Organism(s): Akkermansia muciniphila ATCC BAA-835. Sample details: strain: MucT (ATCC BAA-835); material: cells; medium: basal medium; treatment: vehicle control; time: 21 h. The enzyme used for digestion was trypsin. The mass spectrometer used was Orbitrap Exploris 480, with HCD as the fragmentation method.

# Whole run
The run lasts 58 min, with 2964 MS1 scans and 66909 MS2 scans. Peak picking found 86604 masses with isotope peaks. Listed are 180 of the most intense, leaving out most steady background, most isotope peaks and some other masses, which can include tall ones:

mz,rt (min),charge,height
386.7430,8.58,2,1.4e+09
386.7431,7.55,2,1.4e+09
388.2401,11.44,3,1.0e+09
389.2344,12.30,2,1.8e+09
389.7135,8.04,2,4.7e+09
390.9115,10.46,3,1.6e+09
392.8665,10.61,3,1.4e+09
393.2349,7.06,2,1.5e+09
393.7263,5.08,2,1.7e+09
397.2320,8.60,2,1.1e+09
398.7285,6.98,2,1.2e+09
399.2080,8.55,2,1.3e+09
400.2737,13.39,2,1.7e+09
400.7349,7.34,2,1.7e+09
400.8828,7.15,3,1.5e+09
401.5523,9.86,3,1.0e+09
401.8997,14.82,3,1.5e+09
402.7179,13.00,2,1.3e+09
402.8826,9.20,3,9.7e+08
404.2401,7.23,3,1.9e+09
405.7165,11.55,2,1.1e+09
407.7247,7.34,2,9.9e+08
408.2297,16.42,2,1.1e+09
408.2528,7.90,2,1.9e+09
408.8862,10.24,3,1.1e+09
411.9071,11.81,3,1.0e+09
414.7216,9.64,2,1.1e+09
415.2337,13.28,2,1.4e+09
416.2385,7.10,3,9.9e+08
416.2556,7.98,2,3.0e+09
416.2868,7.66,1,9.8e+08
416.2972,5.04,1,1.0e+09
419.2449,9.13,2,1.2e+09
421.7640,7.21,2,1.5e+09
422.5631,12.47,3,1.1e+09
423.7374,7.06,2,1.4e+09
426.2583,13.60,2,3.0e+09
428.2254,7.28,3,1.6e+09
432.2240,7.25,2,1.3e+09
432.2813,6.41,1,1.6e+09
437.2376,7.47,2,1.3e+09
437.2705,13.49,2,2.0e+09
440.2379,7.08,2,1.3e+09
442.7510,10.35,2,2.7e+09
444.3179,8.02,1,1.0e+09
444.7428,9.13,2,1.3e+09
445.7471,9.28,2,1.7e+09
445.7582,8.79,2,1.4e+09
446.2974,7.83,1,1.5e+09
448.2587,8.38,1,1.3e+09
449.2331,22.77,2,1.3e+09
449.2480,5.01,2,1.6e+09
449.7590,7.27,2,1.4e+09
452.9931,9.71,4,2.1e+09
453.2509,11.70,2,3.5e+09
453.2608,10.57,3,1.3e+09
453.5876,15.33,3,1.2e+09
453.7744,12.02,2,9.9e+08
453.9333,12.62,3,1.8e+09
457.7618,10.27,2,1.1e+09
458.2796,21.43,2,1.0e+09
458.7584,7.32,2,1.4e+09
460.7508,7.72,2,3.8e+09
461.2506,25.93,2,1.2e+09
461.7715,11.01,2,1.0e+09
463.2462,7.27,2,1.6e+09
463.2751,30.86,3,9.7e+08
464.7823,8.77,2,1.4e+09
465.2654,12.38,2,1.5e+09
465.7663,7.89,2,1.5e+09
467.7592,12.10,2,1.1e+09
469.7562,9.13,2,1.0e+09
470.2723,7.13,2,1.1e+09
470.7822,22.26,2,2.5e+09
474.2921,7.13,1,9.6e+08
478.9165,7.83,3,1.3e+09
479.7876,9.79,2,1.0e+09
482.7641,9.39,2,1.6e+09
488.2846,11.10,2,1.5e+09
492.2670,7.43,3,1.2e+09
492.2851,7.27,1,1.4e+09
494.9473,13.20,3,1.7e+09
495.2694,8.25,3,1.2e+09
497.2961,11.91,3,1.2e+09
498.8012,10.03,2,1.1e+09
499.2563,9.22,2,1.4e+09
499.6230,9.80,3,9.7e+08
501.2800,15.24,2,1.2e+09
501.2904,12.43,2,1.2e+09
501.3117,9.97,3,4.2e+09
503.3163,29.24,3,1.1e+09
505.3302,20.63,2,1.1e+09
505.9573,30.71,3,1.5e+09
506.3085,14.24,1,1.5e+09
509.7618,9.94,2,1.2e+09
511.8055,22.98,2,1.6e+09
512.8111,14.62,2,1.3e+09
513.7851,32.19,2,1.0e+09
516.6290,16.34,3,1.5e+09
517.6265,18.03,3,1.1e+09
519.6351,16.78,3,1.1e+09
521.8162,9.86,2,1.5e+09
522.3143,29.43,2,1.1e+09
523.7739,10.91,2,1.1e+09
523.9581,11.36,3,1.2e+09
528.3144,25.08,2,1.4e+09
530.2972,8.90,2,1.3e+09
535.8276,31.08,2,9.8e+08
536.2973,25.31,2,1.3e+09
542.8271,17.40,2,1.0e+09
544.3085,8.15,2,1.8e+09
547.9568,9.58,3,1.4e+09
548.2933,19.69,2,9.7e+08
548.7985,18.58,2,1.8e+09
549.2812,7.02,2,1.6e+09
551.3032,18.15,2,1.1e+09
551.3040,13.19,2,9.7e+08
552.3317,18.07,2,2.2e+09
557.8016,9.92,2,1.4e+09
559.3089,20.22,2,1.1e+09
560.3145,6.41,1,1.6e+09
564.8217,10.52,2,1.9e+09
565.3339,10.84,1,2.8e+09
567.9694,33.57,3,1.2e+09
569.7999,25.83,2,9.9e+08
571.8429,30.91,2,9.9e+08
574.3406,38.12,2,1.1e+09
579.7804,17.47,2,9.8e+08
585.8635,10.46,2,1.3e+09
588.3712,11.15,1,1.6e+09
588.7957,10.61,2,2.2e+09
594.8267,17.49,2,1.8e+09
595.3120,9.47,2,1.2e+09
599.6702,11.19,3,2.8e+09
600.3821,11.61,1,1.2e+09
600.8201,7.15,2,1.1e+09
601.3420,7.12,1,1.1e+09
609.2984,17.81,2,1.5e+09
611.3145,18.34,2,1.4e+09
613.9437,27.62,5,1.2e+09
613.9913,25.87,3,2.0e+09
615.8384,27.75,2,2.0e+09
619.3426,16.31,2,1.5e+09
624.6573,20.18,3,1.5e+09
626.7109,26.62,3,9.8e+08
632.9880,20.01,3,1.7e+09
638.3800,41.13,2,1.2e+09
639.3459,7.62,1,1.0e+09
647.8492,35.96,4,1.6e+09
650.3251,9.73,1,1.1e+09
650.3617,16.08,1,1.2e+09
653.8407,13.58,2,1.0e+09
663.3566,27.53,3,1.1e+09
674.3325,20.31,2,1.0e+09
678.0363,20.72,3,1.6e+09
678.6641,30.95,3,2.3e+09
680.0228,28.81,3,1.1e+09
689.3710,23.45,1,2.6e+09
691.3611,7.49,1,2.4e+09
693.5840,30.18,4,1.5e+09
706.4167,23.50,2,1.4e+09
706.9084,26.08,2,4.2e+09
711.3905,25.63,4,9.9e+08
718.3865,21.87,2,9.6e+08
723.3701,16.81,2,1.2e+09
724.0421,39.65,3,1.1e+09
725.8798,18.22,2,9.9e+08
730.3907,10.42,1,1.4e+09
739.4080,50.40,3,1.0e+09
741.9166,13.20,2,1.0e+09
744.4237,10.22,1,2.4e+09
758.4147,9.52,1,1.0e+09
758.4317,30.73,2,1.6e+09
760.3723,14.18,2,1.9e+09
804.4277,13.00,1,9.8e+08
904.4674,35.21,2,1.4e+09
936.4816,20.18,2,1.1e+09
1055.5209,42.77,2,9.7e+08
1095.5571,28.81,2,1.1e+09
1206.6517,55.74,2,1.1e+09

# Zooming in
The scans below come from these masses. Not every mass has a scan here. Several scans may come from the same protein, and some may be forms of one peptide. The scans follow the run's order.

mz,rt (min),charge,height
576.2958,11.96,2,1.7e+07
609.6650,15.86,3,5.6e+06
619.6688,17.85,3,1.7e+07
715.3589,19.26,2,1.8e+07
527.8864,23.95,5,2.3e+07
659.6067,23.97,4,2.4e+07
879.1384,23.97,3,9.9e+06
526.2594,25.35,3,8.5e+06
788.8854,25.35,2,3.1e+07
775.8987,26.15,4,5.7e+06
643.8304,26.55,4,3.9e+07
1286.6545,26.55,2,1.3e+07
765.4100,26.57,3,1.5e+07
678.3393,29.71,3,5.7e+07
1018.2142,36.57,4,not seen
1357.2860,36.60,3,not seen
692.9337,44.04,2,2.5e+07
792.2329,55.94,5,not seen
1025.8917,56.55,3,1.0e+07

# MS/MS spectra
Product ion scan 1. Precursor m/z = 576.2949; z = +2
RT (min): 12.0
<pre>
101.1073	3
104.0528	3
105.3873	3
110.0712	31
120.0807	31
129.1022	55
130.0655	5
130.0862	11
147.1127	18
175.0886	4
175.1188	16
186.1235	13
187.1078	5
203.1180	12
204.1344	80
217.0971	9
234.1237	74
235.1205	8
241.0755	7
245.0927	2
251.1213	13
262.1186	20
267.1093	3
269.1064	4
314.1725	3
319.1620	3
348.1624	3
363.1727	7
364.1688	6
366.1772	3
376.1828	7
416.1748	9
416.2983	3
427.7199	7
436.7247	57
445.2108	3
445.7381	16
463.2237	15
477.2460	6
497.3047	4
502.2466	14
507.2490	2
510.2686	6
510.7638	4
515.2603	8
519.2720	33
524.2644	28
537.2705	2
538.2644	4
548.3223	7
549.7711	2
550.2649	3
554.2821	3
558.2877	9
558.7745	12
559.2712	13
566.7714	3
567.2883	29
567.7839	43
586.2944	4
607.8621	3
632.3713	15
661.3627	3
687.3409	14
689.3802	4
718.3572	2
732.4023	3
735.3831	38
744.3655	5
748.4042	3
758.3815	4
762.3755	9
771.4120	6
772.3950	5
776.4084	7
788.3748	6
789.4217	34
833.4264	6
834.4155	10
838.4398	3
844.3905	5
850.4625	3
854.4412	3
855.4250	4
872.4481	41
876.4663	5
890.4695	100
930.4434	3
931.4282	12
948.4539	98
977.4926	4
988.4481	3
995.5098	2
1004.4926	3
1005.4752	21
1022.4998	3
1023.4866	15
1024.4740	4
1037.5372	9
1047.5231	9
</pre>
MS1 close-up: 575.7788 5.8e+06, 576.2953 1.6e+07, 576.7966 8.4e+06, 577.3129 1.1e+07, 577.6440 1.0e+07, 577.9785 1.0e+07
Explained peaks: y1 +K at 147.11, y2 +G at 204.13, y3 +D at 319.16, y4 +G at 376.18, y7 +RLS at 732.40, y8 +G at 789.42, y9 +T at 890.47, y9++ at 445.74, y10 +F at 1037.54, y10++ at 519.27, b2 +NF at 262.12, b6 at 689.38, b7 +S at 776.41, b8 +G at 833.43, b9 +D at 948.45, b10 +G at 1005.48, y1-H2O at 129.10, y1-NH3 at 130.09, y2-H2O at 186.12, y2-NH3 at 187.11, y8-H2O at 771.41, y8-NH3 at 772.40, y10-H2O++ at 510.27, y10-NH3++ at 510.76, b2-NH3 at 245.09, b9-H2O at 930.44, b9-NH3 at 931.43, b10-NH3 at 988.45, a2 at 234.12, prec-H2O++ at 567.29, prec-NH3++ at 567.78, Imm-K at 101.11, Imm-F at 120.08
Sequence: NFTGRLSGDGK
Certainty: confident

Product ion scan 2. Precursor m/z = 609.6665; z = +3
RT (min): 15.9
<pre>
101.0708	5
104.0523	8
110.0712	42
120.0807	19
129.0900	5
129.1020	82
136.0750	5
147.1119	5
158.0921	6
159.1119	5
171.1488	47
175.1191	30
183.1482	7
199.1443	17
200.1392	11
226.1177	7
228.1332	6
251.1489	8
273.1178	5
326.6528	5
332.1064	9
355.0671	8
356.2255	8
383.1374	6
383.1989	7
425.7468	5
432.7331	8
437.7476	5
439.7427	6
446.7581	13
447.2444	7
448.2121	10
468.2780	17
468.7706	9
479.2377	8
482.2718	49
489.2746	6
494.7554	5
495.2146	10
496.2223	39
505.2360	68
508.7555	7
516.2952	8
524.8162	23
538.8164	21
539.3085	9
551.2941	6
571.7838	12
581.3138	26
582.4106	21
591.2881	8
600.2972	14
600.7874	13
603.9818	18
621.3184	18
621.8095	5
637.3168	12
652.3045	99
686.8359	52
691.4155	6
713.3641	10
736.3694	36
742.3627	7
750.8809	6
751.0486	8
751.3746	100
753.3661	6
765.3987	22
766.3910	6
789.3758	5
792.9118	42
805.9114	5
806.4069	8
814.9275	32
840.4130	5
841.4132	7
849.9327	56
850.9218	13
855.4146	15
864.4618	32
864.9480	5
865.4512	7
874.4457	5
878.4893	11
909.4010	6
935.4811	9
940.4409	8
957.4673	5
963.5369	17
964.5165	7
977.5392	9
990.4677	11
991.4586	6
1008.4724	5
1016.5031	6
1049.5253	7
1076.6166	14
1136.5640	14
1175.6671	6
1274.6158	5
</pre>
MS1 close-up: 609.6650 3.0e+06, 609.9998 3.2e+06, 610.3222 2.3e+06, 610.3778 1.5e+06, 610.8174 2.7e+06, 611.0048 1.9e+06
Explained peaks: y1 +R at 175.12, y4 +GTD at 448.21, y5 +G at 505.24, y6 +F at 652.30, y6++ at 326.65, y7 +V at 751.37, y8 +I at 864.46, y8++ at 432.73, y9 +A at 935.48, y10 +N at 1049.53, y11 +S at 1136.56, y12++ +H at 637.32, y14++ +QV at 750.88, y15++ +K at 814.93, b2 +VV at 199.14, b6 at 691.42, b8++ +SN at 446.76, b9 +A at 963.54, b9++ at 482.27, b10 +I at 1076.62, b10++ at 538.82, b11 +V at 1175.67, y1-NH3 at 158.09, y2-NH3 at 273.12, y14-NH3++ at 742.36, y15-H2O++ at 805.91, y15-NH3++ at 806.41, b8-H2O++ at 437.75, a2 at 171.15, prec-NH3+++ at 603.98, int(QV-CO) at 200.14, int(QV) at 228.13, Imm-Q at 101.07, Imm-H at 110.07, Imm-F at 120.08
Sequence: VVKQVHSNAIVFGGTDR
Certainty: confident

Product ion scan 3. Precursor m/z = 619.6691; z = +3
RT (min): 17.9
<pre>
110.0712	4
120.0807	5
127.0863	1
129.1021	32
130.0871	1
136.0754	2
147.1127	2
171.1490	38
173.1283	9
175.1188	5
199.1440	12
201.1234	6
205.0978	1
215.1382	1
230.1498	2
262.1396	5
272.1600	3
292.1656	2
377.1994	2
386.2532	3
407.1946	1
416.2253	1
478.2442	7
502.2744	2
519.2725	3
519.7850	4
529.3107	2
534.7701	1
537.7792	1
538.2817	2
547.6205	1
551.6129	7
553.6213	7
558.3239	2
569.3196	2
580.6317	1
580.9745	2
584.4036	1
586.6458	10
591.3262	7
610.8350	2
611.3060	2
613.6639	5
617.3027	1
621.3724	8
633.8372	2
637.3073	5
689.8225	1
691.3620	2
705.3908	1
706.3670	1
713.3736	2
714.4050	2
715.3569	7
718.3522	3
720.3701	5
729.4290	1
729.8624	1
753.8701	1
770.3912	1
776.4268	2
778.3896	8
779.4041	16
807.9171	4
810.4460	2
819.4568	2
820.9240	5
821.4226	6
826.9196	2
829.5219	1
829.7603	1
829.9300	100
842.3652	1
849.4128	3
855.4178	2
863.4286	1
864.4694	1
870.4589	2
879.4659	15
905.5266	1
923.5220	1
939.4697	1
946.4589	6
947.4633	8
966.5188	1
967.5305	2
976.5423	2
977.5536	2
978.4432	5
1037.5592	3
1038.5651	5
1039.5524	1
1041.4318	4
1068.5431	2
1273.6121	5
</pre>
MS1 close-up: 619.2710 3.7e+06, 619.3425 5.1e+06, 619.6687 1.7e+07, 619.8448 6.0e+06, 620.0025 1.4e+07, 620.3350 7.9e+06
Explained peaks: y1 +R at 175.12, y3 +AM at 377.20, y4 +T at 478.24, y5 +L at 591.33, y6 +E at 720.37, y7 +E at 849.41, y8 +E at 978.44, y11 +PPT at 1273.61, y11++ at 637.31, y12++ +R at 715.36, y13++ +K at 779.40, y14++ +T at 829.93, y14+++ at 553.62, y15++ +V at 879.47, y15+++ at 586.65, b2 +VV at 199.14, b10++ at 569.32, b11++ +E at 633.84, b14++ +LTA at 776.43, y13-H2O++ at 770.39, y14-H2O++ at 820.92, y14-NH3++ at 821.42, y15-H2O++ at 870.46, a2 at 171.15, prec-H2O+++ at 613.66, int(LT) at 215.14, int(TK) at 230.15, int(TKR) at 386.25
Sequence: VVTKRPPTEEELTAMR
Certainty: confident
Apparently also in the isolation window: TVAFKASSALKD/2 at m/z 619.34, with b2 at 201.12, y2 at 262.14, b3 at 272.16, y7 at 691.36, b7 at 705.39, y8 at 819.46, y9 at 966.52, b10 at 976.54, y10 at 1037.56

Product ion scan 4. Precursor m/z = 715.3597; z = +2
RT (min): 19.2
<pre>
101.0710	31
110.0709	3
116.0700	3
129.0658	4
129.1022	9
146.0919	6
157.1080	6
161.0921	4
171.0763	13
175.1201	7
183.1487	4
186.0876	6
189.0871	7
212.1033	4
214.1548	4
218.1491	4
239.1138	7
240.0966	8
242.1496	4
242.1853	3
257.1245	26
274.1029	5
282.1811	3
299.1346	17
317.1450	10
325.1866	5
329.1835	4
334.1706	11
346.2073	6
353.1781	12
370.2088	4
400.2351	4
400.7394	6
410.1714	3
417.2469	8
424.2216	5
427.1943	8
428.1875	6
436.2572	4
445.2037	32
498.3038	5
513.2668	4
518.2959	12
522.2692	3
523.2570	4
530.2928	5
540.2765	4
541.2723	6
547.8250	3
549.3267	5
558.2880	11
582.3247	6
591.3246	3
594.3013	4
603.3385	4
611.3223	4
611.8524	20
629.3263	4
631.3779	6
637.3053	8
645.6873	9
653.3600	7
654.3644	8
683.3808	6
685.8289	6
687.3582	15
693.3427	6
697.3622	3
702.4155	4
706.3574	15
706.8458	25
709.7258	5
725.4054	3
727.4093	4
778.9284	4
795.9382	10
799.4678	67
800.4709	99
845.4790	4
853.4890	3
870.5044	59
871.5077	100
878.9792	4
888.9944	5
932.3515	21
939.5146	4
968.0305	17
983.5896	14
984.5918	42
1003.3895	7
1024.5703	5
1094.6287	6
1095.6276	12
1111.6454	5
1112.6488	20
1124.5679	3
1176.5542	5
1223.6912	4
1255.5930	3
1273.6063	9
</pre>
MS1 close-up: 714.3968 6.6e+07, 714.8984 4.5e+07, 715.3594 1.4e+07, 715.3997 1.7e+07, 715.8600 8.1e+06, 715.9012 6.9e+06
Compared with scan 3, this peptide measures about 427.28 Da lighter. The peaks in common include scan 3's y1, y5, y11 and y11++.
Explained peaks: y1 +R at 175.12, y5 at 591.32, y10 at 1176.55, y11 +P at 1273.61, y11++ at 637.31, b10 at 1124.57, b11 +M at 1255.59, y1-H2O at 157.11, prec-H2O++ at 706.36, prec-NH3++ at 706.85
Sequence: RPPTEEELTAMR
Certainty: probable
Apparently also in the isolation window: STQQIAPALTAQAK/2 at m/z 714.40, with b2 at 189.09, y2 at 218.15, b3 at 317.15, y3 at 346.21, y4 at 417.25, b4 at 445.20, y5 at 518.30, b5 at 558.29, b6 at 629.33, y6 at 631.38, y7 at 702.42, y8 at 799.47, y9 at 870.50, y10 at 983.59, y11 at 1111.65

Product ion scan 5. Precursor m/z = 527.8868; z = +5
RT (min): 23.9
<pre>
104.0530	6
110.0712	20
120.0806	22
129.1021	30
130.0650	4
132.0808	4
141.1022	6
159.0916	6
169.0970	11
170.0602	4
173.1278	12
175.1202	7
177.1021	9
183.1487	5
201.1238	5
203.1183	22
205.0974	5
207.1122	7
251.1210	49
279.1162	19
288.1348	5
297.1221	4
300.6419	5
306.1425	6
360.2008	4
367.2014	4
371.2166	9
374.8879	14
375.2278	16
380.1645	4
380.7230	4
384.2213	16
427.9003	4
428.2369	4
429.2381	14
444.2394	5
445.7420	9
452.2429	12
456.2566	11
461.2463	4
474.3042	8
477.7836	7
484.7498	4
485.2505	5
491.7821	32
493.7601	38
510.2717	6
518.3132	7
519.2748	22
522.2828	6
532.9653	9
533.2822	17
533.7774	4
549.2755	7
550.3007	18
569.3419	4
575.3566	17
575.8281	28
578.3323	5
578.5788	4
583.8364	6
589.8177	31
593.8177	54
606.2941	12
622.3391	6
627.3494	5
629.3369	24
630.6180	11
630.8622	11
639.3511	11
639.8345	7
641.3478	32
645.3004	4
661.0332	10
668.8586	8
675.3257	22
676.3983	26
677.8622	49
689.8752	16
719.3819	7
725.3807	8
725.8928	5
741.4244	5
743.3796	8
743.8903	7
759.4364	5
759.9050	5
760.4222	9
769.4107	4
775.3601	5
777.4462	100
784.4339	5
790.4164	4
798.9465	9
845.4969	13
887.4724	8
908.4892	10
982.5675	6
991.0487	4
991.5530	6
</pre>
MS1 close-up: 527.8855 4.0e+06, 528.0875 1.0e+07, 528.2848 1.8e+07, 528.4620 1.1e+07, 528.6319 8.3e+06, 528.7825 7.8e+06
Explained peaks: y1 +R at 175.12, y3 +GQ at 360.20, y7++ at 429.24, y8++ +E at 493.76, y9++ +I at 550.30, y9+++ at 367.20, y10++ +S at 593.82, y11++ +A at 629.34, y12++ +P at 677.86, y12+++ at 452.24, y13++ +M at 743.38, b3++ +DHR at 205.10, b5+++ +PL at 207.11, b7 +LL at 845.50, b8 +H at 982.57, b8++ at 491.78, b10++ +PA at 575.83, b10+++ at 384.22, b11++ +M at 641.35, b11+++ at 427.90, b12++ +P at 689.88, y8-H2O++ at 484.75, y8-NH3++ at 485.25, y12-H2O++ at 668.86, b14-H2O++ at 759.91, Imm-M at 104.05, Imm-H at 110.07, b11+++ isotope at 428.24
Sequence: DHRPLLLHPAMPASIEINNRGQR
Certainty: confident
Apparently also in the isolation window: GFTVIGSHSQLPSPR/3 at m/z 528.28, with b3 at 306.14, y4 at 456.26, y5 at 569.34, y7 at 784.43

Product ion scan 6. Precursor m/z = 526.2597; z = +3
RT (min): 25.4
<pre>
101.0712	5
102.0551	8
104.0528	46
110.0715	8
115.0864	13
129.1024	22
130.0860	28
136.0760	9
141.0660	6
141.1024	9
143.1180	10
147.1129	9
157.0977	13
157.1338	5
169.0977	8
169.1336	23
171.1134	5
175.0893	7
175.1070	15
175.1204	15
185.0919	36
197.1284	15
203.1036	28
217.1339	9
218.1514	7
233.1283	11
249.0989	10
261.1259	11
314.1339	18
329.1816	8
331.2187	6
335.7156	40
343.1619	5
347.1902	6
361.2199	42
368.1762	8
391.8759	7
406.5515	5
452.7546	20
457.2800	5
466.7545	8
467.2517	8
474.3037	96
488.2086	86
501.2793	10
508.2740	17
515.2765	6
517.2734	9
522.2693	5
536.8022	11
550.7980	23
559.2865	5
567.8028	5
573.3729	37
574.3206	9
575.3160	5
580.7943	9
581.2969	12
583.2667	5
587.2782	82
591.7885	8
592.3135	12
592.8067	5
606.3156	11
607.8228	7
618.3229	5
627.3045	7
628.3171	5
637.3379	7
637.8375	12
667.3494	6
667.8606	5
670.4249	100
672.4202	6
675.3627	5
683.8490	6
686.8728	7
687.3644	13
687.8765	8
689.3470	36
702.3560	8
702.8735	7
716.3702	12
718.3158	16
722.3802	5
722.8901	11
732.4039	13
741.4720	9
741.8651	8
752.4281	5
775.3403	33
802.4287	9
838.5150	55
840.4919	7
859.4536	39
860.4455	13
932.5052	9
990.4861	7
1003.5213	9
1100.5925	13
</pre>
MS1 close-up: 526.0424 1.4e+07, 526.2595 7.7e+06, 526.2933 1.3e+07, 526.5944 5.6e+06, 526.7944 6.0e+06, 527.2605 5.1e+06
Explained peaks: y1 +K at 147.11, y2 +A at 218.15, y3 +E at 347.19, y5 +NL at 574.32, y6 +D at 689.35, y7 +L at 802.43, y8 +G at 859.45, y9 +M at 990.49, b4 at 488.21, b5 +V at 587.28, b6 +M at 718.32, b7 +G at 775.34, y1-H2O at 129.10, y1-NH3 at 130.09, y3-H2O at 329.18, a5 at 559.29, int(LDN) at 343.16, Imm-E at 102.06, Imm-M at 104.05
Sequence: RDTDVMGLDNLEAK
Certainty: confident
Apparently also in the isolation window: TTEPYGKKNPFPAPVLSVR/4 at m/z 526.04, with y1 at 175.12, b2 at 203.10, y3 at 361.22, y4 at 474.30, y5 at 573.37, y6 at 670.42, y8 at 838.52

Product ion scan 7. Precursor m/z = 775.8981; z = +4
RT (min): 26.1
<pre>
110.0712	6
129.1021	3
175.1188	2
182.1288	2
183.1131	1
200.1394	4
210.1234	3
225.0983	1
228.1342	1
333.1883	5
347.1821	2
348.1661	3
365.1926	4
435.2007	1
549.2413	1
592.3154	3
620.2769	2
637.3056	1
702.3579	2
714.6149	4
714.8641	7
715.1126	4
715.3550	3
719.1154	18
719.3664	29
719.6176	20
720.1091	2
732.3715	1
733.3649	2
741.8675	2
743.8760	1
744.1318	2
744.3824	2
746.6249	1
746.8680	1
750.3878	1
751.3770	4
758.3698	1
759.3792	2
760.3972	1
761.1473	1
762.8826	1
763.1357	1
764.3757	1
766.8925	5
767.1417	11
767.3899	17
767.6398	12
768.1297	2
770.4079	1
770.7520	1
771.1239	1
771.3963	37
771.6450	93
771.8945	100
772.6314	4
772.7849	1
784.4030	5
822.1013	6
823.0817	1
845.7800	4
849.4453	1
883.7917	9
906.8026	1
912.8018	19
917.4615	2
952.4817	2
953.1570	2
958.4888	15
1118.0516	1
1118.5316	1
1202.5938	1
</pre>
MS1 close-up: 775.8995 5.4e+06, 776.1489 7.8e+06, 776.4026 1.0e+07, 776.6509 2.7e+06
Explained peaks: y1 +R at 175.12, y3 +SA at 333.19, y17+++ at 592.32, y21+++ at 702.36, y22+++ +F at 751.38, y23+++ +V at 784.40, y24+++ +I at 822.10, y25+++ +A at 845.78, y26+++ +N at 883.79, y27+++ +S at 912.80, y28+++ +H at 958.49, y28++++ at 719.12, b2 +QV at 228.13, b3 +H at 365.19, b6 +SNA at 637.31, b7 +I at 750.39, b8 +V at 849.45, b14++ at 741.87, b28+++ at 952.48, y22-NH3++ at 1118.05, b2-H2O at 210.12, b3-H2O at 347.18, b3-NH3 at 348.17, b4-NH3 at 435.20, b5-NH3 at 549.24, b6-NH3 at 620.28, b7-H2O at 732.37, b7-NH3 at 733.36, a2 at 200.14, prec-H2O++++ at 771.40, prec-NH3++++ at 771.65, int(HS) at 225.10, Imm-H at 110.07, y28++++ isotope at 719.37, y28++++ 2nd isotope at 719.62, prec-NH3++++ isotope at 771.89
Sequence: QVHSNAIVFGGTDRTLGIGAGQMSRVDSAR
Certainty: probable

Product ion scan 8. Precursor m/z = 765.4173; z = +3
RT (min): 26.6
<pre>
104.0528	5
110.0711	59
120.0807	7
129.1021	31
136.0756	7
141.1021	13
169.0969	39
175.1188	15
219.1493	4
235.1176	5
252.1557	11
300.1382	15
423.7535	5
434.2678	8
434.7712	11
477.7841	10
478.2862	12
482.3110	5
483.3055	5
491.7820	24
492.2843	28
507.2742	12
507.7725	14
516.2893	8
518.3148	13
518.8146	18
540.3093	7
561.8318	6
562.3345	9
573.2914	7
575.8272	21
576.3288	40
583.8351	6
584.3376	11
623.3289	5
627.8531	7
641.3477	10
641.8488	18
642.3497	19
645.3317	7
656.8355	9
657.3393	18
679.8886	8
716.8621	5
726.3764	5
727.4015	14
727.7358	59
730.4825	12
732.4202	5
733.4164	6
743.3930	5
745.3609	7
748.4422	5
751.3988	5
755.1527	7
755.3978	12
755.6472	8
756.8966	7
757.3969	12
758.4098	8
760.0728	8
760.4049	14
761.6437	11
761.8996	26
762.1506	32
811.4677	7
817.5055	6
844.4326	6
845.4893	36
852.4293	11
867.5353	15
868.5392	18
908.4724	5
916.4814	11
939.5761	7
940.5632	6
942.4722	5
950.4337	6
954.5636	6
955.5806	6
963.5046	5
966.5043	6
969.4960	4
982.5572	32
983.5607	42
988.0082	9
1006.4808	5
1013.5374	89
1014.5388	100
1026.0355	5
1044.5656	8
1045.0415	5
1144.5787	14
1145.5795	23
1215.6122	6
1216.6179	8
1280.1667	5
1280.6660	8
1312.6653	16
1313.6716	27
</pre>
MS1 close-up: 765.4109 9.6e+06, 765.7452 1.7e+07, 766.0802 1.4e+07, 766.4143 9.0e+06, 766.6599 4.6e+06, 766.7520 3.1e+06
Compared with scan 5, the neutral mass is about 341.17 Da lighter. The peaks in common include that scan's b8, b8++, b10++, b11++ and y1. Shifted by that mass, divided by the ion's charge: scan 5's y12++ to 507.27 (y9++ here).
Explained peaks: y1 +R at 175.12, y4 +INN at 516.29, y5 +E at 645.33, y6 +I at 758.41, y8 +AS at 916.48, y9 +P at 1013.54, y9++ at 507.27, y10 +M at 1144.58, y11 +A at 1215.61, y12 +P at 1312.67, y12++ at 656.84, b6 at 732.42, b8 +LH at 982.56, b8++ at 491.78, b9++ +P at 540.31, b10++ +A at 575.83, b11++ +M at 641.35, a8 at 954.56, int(PAM) at 300.14, Imm-M at 104.05, Imm-H at 110.07, b8++ isotope at 492.28, y9++ isotope at 507.77, y9 isotope at 1014.54, y11 isotope at 1216.62
Sequence: DHRPLLLHPAMPASIEINNR
Certainty: probable

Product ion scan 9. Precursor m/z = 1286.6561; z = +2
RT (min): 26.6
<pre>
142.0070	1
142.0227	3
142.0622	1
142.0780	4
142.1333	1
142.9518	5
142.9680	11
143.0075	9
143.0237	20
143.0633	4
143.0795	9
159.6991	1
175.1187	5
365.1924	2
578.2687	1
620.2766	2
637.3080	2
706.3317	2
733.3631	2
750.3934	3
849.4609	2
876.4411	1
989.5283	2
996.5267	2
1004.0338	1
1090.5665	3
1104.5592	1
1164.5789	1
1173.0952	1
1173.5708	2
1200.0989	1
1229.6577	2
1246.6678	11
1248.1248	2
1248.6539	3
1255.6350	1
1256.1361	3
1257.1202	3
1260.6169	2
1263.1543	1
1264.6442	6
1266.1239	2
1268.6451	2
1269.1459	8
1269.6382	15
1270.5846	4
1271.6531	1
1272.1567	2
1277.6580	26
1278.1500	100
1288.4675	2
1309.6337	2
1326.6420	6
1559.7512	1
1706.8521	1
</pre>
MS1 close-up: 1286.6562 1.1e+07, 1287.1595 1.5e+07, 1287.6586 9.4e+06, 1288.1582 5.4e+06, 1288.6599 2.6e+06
Against scan 7, this peptide measures about 528.27 Da lighter. Shared peaks include that scan's b3, b6, b7, b8 and y1.
Explained peaks: y1 +R at 175.12, y5 at 578.27, y7 +GA at 706.33, y9 +GI at 876.44, y10 +L at 989.53, y11 +T at 1090.57, y12 +R at 1246.67, y20++ at 1004.03, y22++ +SN at 1104.56, y23++ +H at 1173.10, b3 +QVH at 365.19, b6 +SNA at 637.31, b7 +I at 750.39, b8 +V at 849.46, b9 +F at 996.53, b13 at 1326.64, y12-NH3 at 1229.66, y16-NH3 at 1559.75, y17-NH3 at 1706.85, y23-NH3++ at 1164.58, b6-NH3 at 620.28, b7-NH3 at 733.36, b13-NH3 at 1309.63, prec-H2O++ at 1277.66, prec-NH3++ at 1278.15
Sequence: QVHSNAIVFGGTDRTLGIGAGQMSR
Certainty: confident

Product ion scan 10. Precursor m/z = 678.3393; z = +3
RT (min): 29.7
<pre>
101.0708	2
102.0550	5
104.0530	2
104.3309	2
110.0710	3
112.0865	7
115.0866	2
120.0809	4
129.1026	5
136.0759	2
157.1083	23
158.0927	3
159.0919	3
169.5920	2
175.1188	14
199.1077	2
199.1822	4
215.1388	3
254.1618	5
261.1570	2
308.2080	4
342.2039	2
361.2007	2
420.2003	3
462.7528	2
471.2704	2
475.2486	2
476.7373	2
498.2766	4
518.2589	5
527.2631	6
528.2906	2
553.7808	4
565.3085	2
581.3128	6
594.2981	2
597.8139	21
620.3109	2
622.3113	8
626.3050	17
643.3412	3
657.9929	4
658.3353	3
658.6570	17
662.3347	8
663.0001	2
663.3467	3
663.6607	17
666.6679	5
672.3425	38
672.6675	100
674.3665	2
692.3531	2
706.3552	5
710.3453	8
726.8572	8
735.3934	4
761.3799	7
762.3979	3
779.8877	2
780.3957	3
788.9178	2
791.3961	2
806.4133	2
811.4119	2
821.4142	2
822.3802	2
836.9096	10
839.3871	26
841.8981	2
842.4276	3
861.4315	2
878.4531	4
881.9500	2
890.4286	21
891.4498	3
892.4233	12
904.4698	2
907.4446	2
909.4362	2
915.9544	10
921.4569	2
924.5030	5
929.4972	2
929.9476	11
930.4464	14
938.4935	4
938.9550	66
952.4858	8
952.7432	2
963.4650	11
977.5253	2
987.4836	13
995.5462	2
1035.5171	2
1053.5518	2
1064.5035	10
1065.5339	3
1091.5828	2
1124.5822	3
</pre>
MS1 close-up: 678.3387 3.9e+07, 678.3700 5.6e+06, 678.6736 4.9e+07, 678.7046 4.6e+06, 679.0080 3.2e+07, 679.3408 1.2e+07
Explained peaks: y1 +R at 175.12, y2 +W at 361.20, y3 +N at 475.25, y4 +F at 622.31, y9++ at 597.81, y10++ +E at 662.33, y11++ +E at 726.86, y13++ +TE at 841.90, y14++ +P at 890.43, y15++ +P at 938.96, y15+++ at 626.31, b2 +RP at 254.16, b5 +PTE at 581.31, b6 +E at 710.35, b7 +E at 839.39, b7++ at 420.20, b8 +L at 952.49, b8++ at 476.74, b9++ +T at 527.26, b12++ +AMR at 706.36, b13++ +F at 779.89, b14++ +N at 836.91, b15++ +W at 929.95, y1-H2O at 157.11, y1-NH3 at 158.09, y5-NH3 at 761.38, y6-NH3 at 892.42, y7-NH3 at 963.47, y8-NH3 at 1064.50, y15-NH3++ at 930.45, b9-H2O at 1035.52, b9-H2O++ at 518.26, b10-H2O++ at 553.78, prec-H2O+++ at 672.34, prec-NH3+++ at 672.67, int(PT) at 199.11, int(LT) at 215.14, Imm-E at 102.06, Imm-M at 104.05, Imm-R-NH3 at 112.09, Imm-F at 120.08, Imm-W at 159.09, b13++ isotope at 780.40
Sequence: RPPTEEELTAMRFNWR
Certainty: confident

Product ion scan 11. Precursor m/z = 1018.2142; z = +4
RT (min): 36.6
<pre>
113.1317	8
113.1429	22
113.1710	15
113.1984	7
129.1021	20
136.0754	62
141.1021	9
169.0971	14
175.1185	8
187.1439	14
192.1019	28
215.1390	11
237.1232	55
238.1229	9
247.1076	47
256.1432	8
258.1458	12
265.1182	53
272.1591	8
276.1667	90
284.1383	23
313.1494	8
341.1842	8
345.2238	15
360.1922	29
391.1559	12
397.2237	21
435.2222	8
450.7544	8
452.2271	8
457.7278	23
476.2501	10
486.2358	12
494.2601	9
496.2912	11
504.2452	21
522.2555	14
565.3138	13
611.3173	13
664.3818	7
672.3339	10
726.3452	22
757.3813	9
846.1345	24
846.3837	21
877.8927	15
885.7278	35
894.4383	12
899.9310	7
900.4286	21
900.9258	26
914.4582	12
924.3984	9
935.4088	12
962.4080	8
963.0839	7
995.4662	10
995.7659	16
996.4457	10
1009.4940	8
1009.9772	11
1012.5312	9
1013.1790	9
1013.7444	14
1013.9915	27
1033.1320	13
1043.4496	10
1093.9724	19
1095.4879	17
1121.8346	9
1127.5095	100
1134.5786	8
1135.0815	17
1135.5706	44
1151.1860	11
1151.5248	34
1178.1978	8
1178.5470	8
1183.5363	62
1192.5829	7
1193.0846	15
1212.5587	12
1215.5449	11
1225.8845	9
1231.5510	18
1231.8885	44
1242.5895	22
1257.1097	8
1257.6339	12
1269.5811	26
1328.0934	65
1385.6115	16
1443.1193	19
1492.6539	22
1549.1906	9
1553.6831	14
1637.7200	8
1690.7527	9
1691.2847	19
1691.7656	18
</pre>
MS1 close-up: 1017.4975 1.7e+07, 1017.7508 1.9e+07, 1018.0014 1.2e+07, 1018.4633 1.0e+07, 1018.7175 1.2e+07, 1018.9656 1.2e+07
Explained peaks: y1 +R at 175.12, y2 +T at 276.17, y7 at 914.46, y7++ at 457.73, y14++ at 877.89, y15++ +D at 935.41, y17++ +TD at 1043.45, y18++ +T at 1093.97, y22++ at 1328.09, y22+++ at 885.73, y23++ +D at 1385.61, y24++ +D at 1443.12, y24+++ at 962.41, y25++ +V at 1492.65, y26++ +L at 1549.19, y26+++ at 1033.13, y28++ +PW at 1690.75, y28+++ at 1127.51, y29+++ +A at 1151.19, y30+++ +P at 1183.54, y31+++ +S at 1212.56, y32+++ +G at 1231.55, b2 +YT at 265.12, b4 +LG at 435.22, b5 +S at 522.26, b2-H2O at 247.11, b3-H2O at 360.19, b5-H2O at 504.25, b7-H2O at 672.33, a2 at 237.12, a5 at 494.26, int(PA-CO) at 141.10, int(PA) at 169.10, int(TL-CO) at 187.14, int(TL) at 215.14, int(PW-CO) at 256.14, int(LGS) at 258.15, int(TLG) at 272.16, int(PW) at 284.14, int(GSPA) at 313.15, int(PWL) at 397.22, int(PAPW) at 452.23, int(PWLV) at 496.29, int(PAPWL) at 565.31, int(PWLVD) at 611.32, int(PAPWLV) at 664.38, int(PWLVDD) at 726.35, Imm-Y at 136.08, y29+++ isotope at 1151.52, y32+++ isotope at 1231.89
Sequence: YTLGSPAPWLVDDPENKTTDDTTYMQTDFYGRDTR
Certainty: confident

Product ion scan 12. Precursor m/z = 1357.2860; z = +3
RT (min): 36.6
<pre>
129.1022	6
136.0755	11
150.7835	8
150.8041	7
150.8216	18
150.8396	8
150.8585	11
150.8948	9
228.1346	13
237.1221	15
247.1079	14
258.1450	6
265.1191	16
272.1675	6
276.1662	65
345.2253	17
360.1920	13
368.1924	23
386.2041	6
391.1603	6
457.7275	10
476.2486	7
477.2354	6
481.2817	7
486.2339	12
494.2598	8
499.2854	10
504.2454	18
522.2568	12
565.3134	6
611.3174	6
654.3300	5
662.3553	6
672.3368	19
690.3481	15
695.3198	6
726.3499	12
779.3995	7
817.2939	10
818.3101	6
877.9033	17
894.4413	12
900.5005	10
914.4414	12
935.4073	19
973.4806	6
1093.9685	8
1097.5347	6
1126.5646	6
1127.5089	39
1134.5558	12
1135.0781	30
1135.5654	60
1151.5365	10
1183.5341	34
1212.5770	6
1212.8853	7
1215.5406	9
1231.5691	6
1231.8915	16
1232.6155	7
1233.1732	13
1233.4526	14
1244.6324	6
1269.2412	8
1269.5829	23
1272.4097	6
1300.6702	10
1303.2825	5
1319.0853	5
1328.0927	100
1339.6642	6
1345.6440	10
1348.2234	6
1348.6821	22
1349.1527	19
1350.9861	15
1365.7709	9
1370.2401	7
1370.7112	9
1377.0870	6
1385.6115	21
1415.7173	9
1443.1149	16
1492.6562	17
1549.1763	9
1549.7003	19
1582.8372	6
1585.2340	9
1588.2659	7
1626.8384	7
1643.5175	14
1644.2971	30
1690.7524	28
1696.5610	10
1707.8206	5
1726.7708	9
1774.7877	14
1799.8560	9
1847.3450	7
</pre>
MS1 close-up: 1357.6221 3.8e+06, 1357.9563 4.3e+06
The same neutral mass as scan 11, at another charge and at about the same time. Shared peaks include that scan's y15++, y18++, y22++, y23++, y24++, y25++, y26++ and y28++.
Explained peaks: y2 +TR at 276.17, y7 at 914.44, y7++ at 457.73, y11++ at 695.32, y14++ +TTY at 877.90, y15++ +D at 935.41, y18++ +TTD at 1093.97, y22++ at 1328.09, y23++ +D at 1385.61, y24++ +D at 1443.11, y25++ +V at 1492.66, y26++ +L at 1549.18, y28++ +PW at 1690.75, y30++ +PA at 1774.79, b2 +YT at 265.12, b5 +LGS at 522.26, b7 +PA at 690.35, b9 +PW at 973.48, b12 +LVD at 1300.67, y22-H2O++ at 1319.09, y23-NH3++ at 1377.09, b2-H2O at 247.11, b3-H2O at 360.19, b5-H2O at 504.25, b7-H2O at 672.34, a2 at 237.12, a5 at 494.26, a7 at 662.36, int(LGS) at 258.15, int(PAPWL) at 565.31, int(PWLVD) at 611.32, int(PWLVDD) at 726.35, Imm-Y at 136.08
Sequence: YTLGSPAPWLVDDPENKTTDDTTYMQTDFYGRDTR
Certainty: probable

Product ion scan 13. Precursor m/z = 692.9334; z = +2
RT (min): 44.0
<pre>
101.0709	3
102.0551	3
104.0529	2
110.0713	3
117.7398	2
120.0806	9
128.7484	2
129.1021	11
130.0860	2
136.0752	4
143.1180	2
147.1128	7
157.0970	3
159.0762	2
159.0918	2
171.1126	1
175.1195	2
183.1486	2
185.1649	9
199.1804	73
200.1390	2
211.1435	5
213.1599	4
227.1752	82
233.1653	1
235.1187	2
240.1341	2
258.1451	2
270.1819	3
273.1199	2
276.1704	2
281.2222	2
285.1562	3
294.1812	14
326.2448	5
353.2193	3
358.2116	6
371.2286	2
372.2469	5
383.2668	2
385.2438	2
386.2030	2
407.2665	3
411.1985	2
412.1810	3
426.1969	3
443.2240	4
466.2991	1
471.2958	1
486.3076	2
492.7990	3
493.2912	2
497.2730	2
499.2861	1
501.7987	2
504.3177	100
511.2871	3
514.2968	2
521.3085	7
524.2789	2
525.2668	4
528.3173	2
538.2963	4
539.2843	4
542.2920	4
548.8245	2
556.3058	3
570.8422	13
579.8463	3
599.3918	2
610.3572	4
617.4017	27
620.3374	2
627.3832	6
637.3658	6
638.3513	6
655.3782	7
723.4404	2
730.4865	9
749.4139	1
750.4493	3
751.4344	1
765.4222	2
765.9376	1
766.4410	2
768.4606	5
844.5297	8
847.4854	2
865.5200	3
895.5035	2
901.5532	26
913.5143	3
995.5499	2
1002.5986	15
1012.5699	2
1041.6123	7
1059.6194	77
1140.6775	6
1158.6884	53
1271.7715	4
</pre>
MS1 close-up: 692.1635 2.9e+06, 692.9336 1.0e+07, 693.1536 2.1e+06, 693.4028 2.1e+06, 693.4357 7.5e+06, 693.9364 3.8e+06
Explained peaks: y1 +K at 147.11, y2 +F at 294.18, y3 +L at 407.27, y4 +P at 504.32, y5 +L at 617.40, y6 +I at 730.49, y7 +N at 844.53, y8 +G at 901.55, y9 +T at 1002.60, y9++ at 501.80, y10 +G at 1059.62, y11 +V at 1158.69, y11++ at 579.85, y12 +L at 1271.77, b2 +IL at 227.18, b3 +V at 326.24, b4 +G at 383.27, b7 +TGN at 655.38, b8 +I at 768.46, y1-H2O at 129.10, y1-NH3 at 130.09, y2-H2O at 276.17, y4-H2O at 486.31, y9-H2O++ at 492.80, y9-NH3++ at 493.29, y10-H2O at 1041.61, y10-H2O++ at 521.31, y11-H2O at 1140.68, y11-H2O++ at 570.84, y12-H2O++ at 627.38, b5-H2O at 466.30, b7-H2O at 637.37, b7-NH3 at 638.35, b8-H2O at 750.45, b8-NH3 at 751.43, a2 at 199.18, int(VG) at 157.10, int(GT) at 159.08, int(LP-CO) at 183.15, int(LV-CO) at 185.16, int(LP) at 211.14, int(LV) at 213.16, int(VGT-H2O) at 240.13, int(VGT) at 258.15, int(LVG) at 270.18, int(TGN) at 273.12, int(GNI) at 285.16, int(PLF) at 358.21, int(LVGT) at 371.23, int(TGNI) at 386.20, int(LPLF) at 471.30, Imm-F at 120.08
Sequence: ILVGTGNILPLFK
Certainty: confident

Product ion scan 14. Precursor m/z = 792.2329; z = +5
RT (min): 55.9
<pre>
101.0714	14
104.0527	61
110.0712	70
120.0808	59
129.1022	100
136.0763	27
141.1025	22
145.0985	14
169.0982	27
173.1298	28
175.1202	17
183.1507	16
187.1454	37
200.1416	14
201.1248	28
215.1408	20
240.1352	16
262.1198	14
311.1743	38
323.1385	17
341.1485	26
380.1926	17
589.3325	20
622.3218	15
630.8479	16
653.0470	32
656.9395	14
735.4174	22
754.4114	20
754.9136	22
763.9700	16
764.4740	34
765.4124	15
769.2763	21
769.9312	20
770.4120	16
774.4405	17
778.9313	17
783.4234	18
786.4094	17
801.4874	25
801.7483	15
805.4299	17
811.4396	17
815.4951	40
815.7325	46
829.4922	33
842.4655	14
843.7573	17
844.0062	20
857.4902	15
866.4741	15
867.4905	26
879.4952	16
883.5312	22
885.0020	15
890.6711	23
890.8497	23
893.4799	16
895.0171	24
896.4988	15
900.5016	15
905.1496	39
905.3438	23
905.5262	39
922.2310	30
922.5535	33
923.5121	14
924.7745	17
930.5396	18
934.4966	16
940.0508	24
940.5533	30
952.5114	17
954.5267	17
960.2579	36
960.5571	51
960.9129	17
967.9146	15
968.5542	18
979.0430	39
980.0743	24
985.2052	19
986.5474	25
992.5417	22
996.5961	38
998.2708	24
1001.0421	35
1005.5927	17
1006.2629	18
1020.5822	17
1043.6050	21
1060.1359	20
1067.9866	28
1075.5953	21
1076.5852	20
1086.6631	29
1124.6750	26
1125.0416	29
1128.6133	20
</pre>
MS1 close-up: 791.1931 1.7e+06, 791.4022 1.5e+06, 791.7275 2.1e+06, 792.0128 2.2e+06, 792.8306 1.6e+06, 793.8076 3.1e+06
Explained peaks: y1 +R at 175.12, y7 at 815.50, y10 +GTL at 1086.66, y14++ at 763.97, y15++ +M at 829.49, y16++ +M at 895.02, y17++ +A at 930.54, y18++ +P at 979.04, y18+++ at 653.05, y26+++ at 954.53, b13++ at 735.42, b14++ +S at 778.93, b18++ at 1001.04, b14-H2O++ at 769.93, b14-NH3++ at 770.41, b17-H2O++ at 934.50, Imm-Q at 101.07, Imm-M at 104.05, Imm-Y at 136.08
Sequence: KTPGSPWKITYPLSLDTDPAMMDVLLGTLQKLTAVR
Certainty: probable

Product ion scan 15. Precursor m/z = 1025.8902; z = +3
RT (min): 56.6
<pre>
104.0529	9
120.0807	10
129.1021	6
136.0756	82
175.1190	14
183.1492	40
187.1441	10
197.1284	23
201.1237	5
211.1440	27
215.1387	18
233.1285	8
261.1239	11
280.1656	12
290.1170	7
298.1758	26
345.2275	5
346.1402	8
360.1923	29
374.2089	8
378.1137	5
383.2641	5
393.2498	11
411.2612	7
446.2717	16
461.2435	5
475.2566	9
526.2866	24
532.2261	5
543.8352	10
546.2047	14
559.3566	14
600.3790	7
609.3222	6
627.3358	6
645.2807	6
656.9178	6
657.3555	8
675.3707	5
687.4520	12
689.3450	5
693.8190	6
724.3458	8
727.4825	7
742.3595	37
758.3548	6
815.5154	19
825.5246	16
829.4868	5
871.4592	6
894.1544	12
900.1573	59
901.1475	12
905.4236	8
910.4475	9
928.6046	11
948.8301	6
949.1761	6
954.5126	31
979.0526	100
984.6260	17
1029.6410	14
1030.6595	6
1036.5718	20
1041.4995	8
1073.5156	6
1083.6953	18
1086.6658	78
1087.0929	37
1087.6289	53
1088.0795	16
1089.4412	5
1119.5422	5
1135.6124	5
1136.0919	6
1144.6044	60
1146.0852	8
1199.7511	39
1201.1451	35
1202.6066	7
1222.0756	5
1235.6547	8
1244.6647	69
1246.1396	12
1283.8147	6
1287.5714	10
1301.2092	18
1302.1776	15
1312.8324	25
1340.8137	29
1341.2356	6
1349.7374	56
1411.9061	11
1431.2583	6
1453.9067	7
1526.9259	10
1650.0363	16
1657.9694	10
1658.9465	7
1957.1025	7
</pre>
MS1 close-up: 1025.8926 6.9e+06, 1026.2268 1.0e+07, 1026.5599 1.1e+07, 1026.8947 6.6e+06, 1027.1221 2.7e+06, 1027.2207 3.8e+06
Against scan 14, the neutral mass is about 881.48 Da lighter. The peaks in common include that scan's y1, y10, y15++, y18++ and y26+++.
Explained peaks: y1 +R at 175.12, y3 +AV at 345.23, y4 +T at 446.27, y5 +L at 559.36, y6 +K at 687.45, y7 +Q at 815.52, y8 +L at 928.60, y9 +T at 1029.64, y10 +G at 1086.67, y10++ at 543.84, y11 +L at 1199.75, y11++ at 600.38, y12 +L at 1312.83, y12++ at 656.92, y13 +V at 1411.91, y14 +D at 1526.93, y15 +M at 1657.97, y15++ at 829.49, y18 +PAM at 1957.10, y18++ at 979.05, y19++ +D at 1036.57, y20++ +T at 1087.09, y21++ +D at 1144.60, y22++ +L at 1201.15, y23++ +S at 1244.66, y24++ +L at 1301.21, y25++ +P at 1349.74, y25+++ at 900.16, y26++ +Y at 1431.26, y26+++ at 954.51, b2 +IT at 215.14, b4 +YP at 475.26, b6 +LS at 675.37, y21-H2O++ at 1135.61, y21-NH3++ at 1136.09, y23-H2O++ at 1235.65, b2-H2O at 197.13, b3-H2O at 360.19, b6-H2O at 657.36, a2 at 187.14, int(PL-CO) at 183.15, int(LS) at 201.12, int(PL) at 211.14, int(YP-CO) at 233.13, int(YP) at 261.12, int(PLS-H2O) at 280.17, int(PLS) at 298.18, int(YPL) at 374.21, int(MMD) at 378.11, int(VLLG) at 383.26, int(PLSL) at 411.26, int(YPLS) at 461.24, int(PLSLD) at 526.29, int(PAMMD) at 546.20, int(PLSLDT) at 627.34, Imm-M at 104.05, Imm-Y at 136.08
Sequence: ITYPLSLDTDPAMMDVLLGTLQKLTAVR
Certainty: confident
Apparently also in the isolation window: AMSLPVIGSIVGTVGGVLLIR/2 at m/z 1026.62, with b3 at 290.12, y7 at 727.48, y10 at 984.63, y11 at 1083.70, y13 at 1283.81, y15 at 1453.91, y17 at 1650.04

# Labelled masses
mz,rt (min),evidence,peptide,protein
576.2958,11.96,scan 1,NFTGRLSGDGK,DUF4340 domain-containing protein (B2UL64)
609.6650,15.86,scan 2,VVKQVHSNAIVFGGTDR,purH
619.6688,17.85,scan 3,VVTKRPPTEEELTAMR,purH
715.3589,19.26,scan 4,RPPTEEELTAMR,purH
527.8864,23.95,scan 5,DHRPLLLHPAMPASIEINNRGQR,DUF4340 domain-containing protein (B2UL64)
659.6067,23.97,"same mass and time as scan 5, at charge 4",DHRPLLLHPAMPASIEINNRGQR,DUF4340 domain-containing protein (B2UL64)
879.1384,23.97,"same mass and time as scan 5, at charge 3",DHRPLLLHPAMPASIEINNRGQR,DUF4340 domain-containing protein (B2UL64)
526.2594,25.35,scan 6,RDTDVMGLDNLEAK,purH
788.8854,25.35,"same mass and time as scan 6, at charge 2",RDTDVMGLDNLEAK,purH
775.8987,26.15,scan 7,QVHSNAIVFGGTDRTLGIGAGQMSRVDSAR,purH
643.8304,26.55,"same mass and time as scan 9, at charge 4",QVHSNAIVFGGTDRTLGIGAGQMSR,purH
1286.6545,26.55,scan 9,QVHSNAIVFGGTDRTLGIGAGQMSR,purH
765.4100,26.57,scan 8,DHRPLLLHPAMPASIEINNR,DUF4340 domain-containing protein (B2UL64)
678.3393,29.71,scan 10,RPPTEEELTAMRFNWR,purH
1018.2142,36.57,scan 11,YTLGSPAPWLVDDPENKTTDDTTYMQTDFYGRDTR,DUF4340 domain-containing protein (B2UL64)
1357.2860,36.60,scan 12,YTLGSPAPWLVDDPENKTTDDTTYMQTDFYGRDTR,DUF4340 domain-containing protein (B2UL64)
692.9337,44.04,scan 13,ILVGTGNILPLFK,DUF4340 domain-containing protein (B2UL64)
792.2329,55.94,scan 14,KTPGSPWKITYPLSLDTDPAMMDVLLGTLQKLTAVR,DUF4340 domain-containing protein (B2UL64)
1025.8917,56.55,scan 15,ITYPLSLDTDPAMMDVLLGTLQKLTAVR,DUF4340 domain-containing protein (B2UL64)

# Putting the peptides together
- Scans 1, 5, 8, 11, 12, 13, 14 and 15: 7 peptides of DUF4340 domain-containing protein (Amuc_0006, B2UL64). These scans cover residues 148-195, 203-225, 231-266 and 290-300 of its 684 residues.
- Scans 2, 3, 4, 6, 7, 9 and 10: 7 peptides of Bifunctional purine biosynthesis protein PurH (purH, B2URE6). These scans cover residues 375-441 of its 515 residues.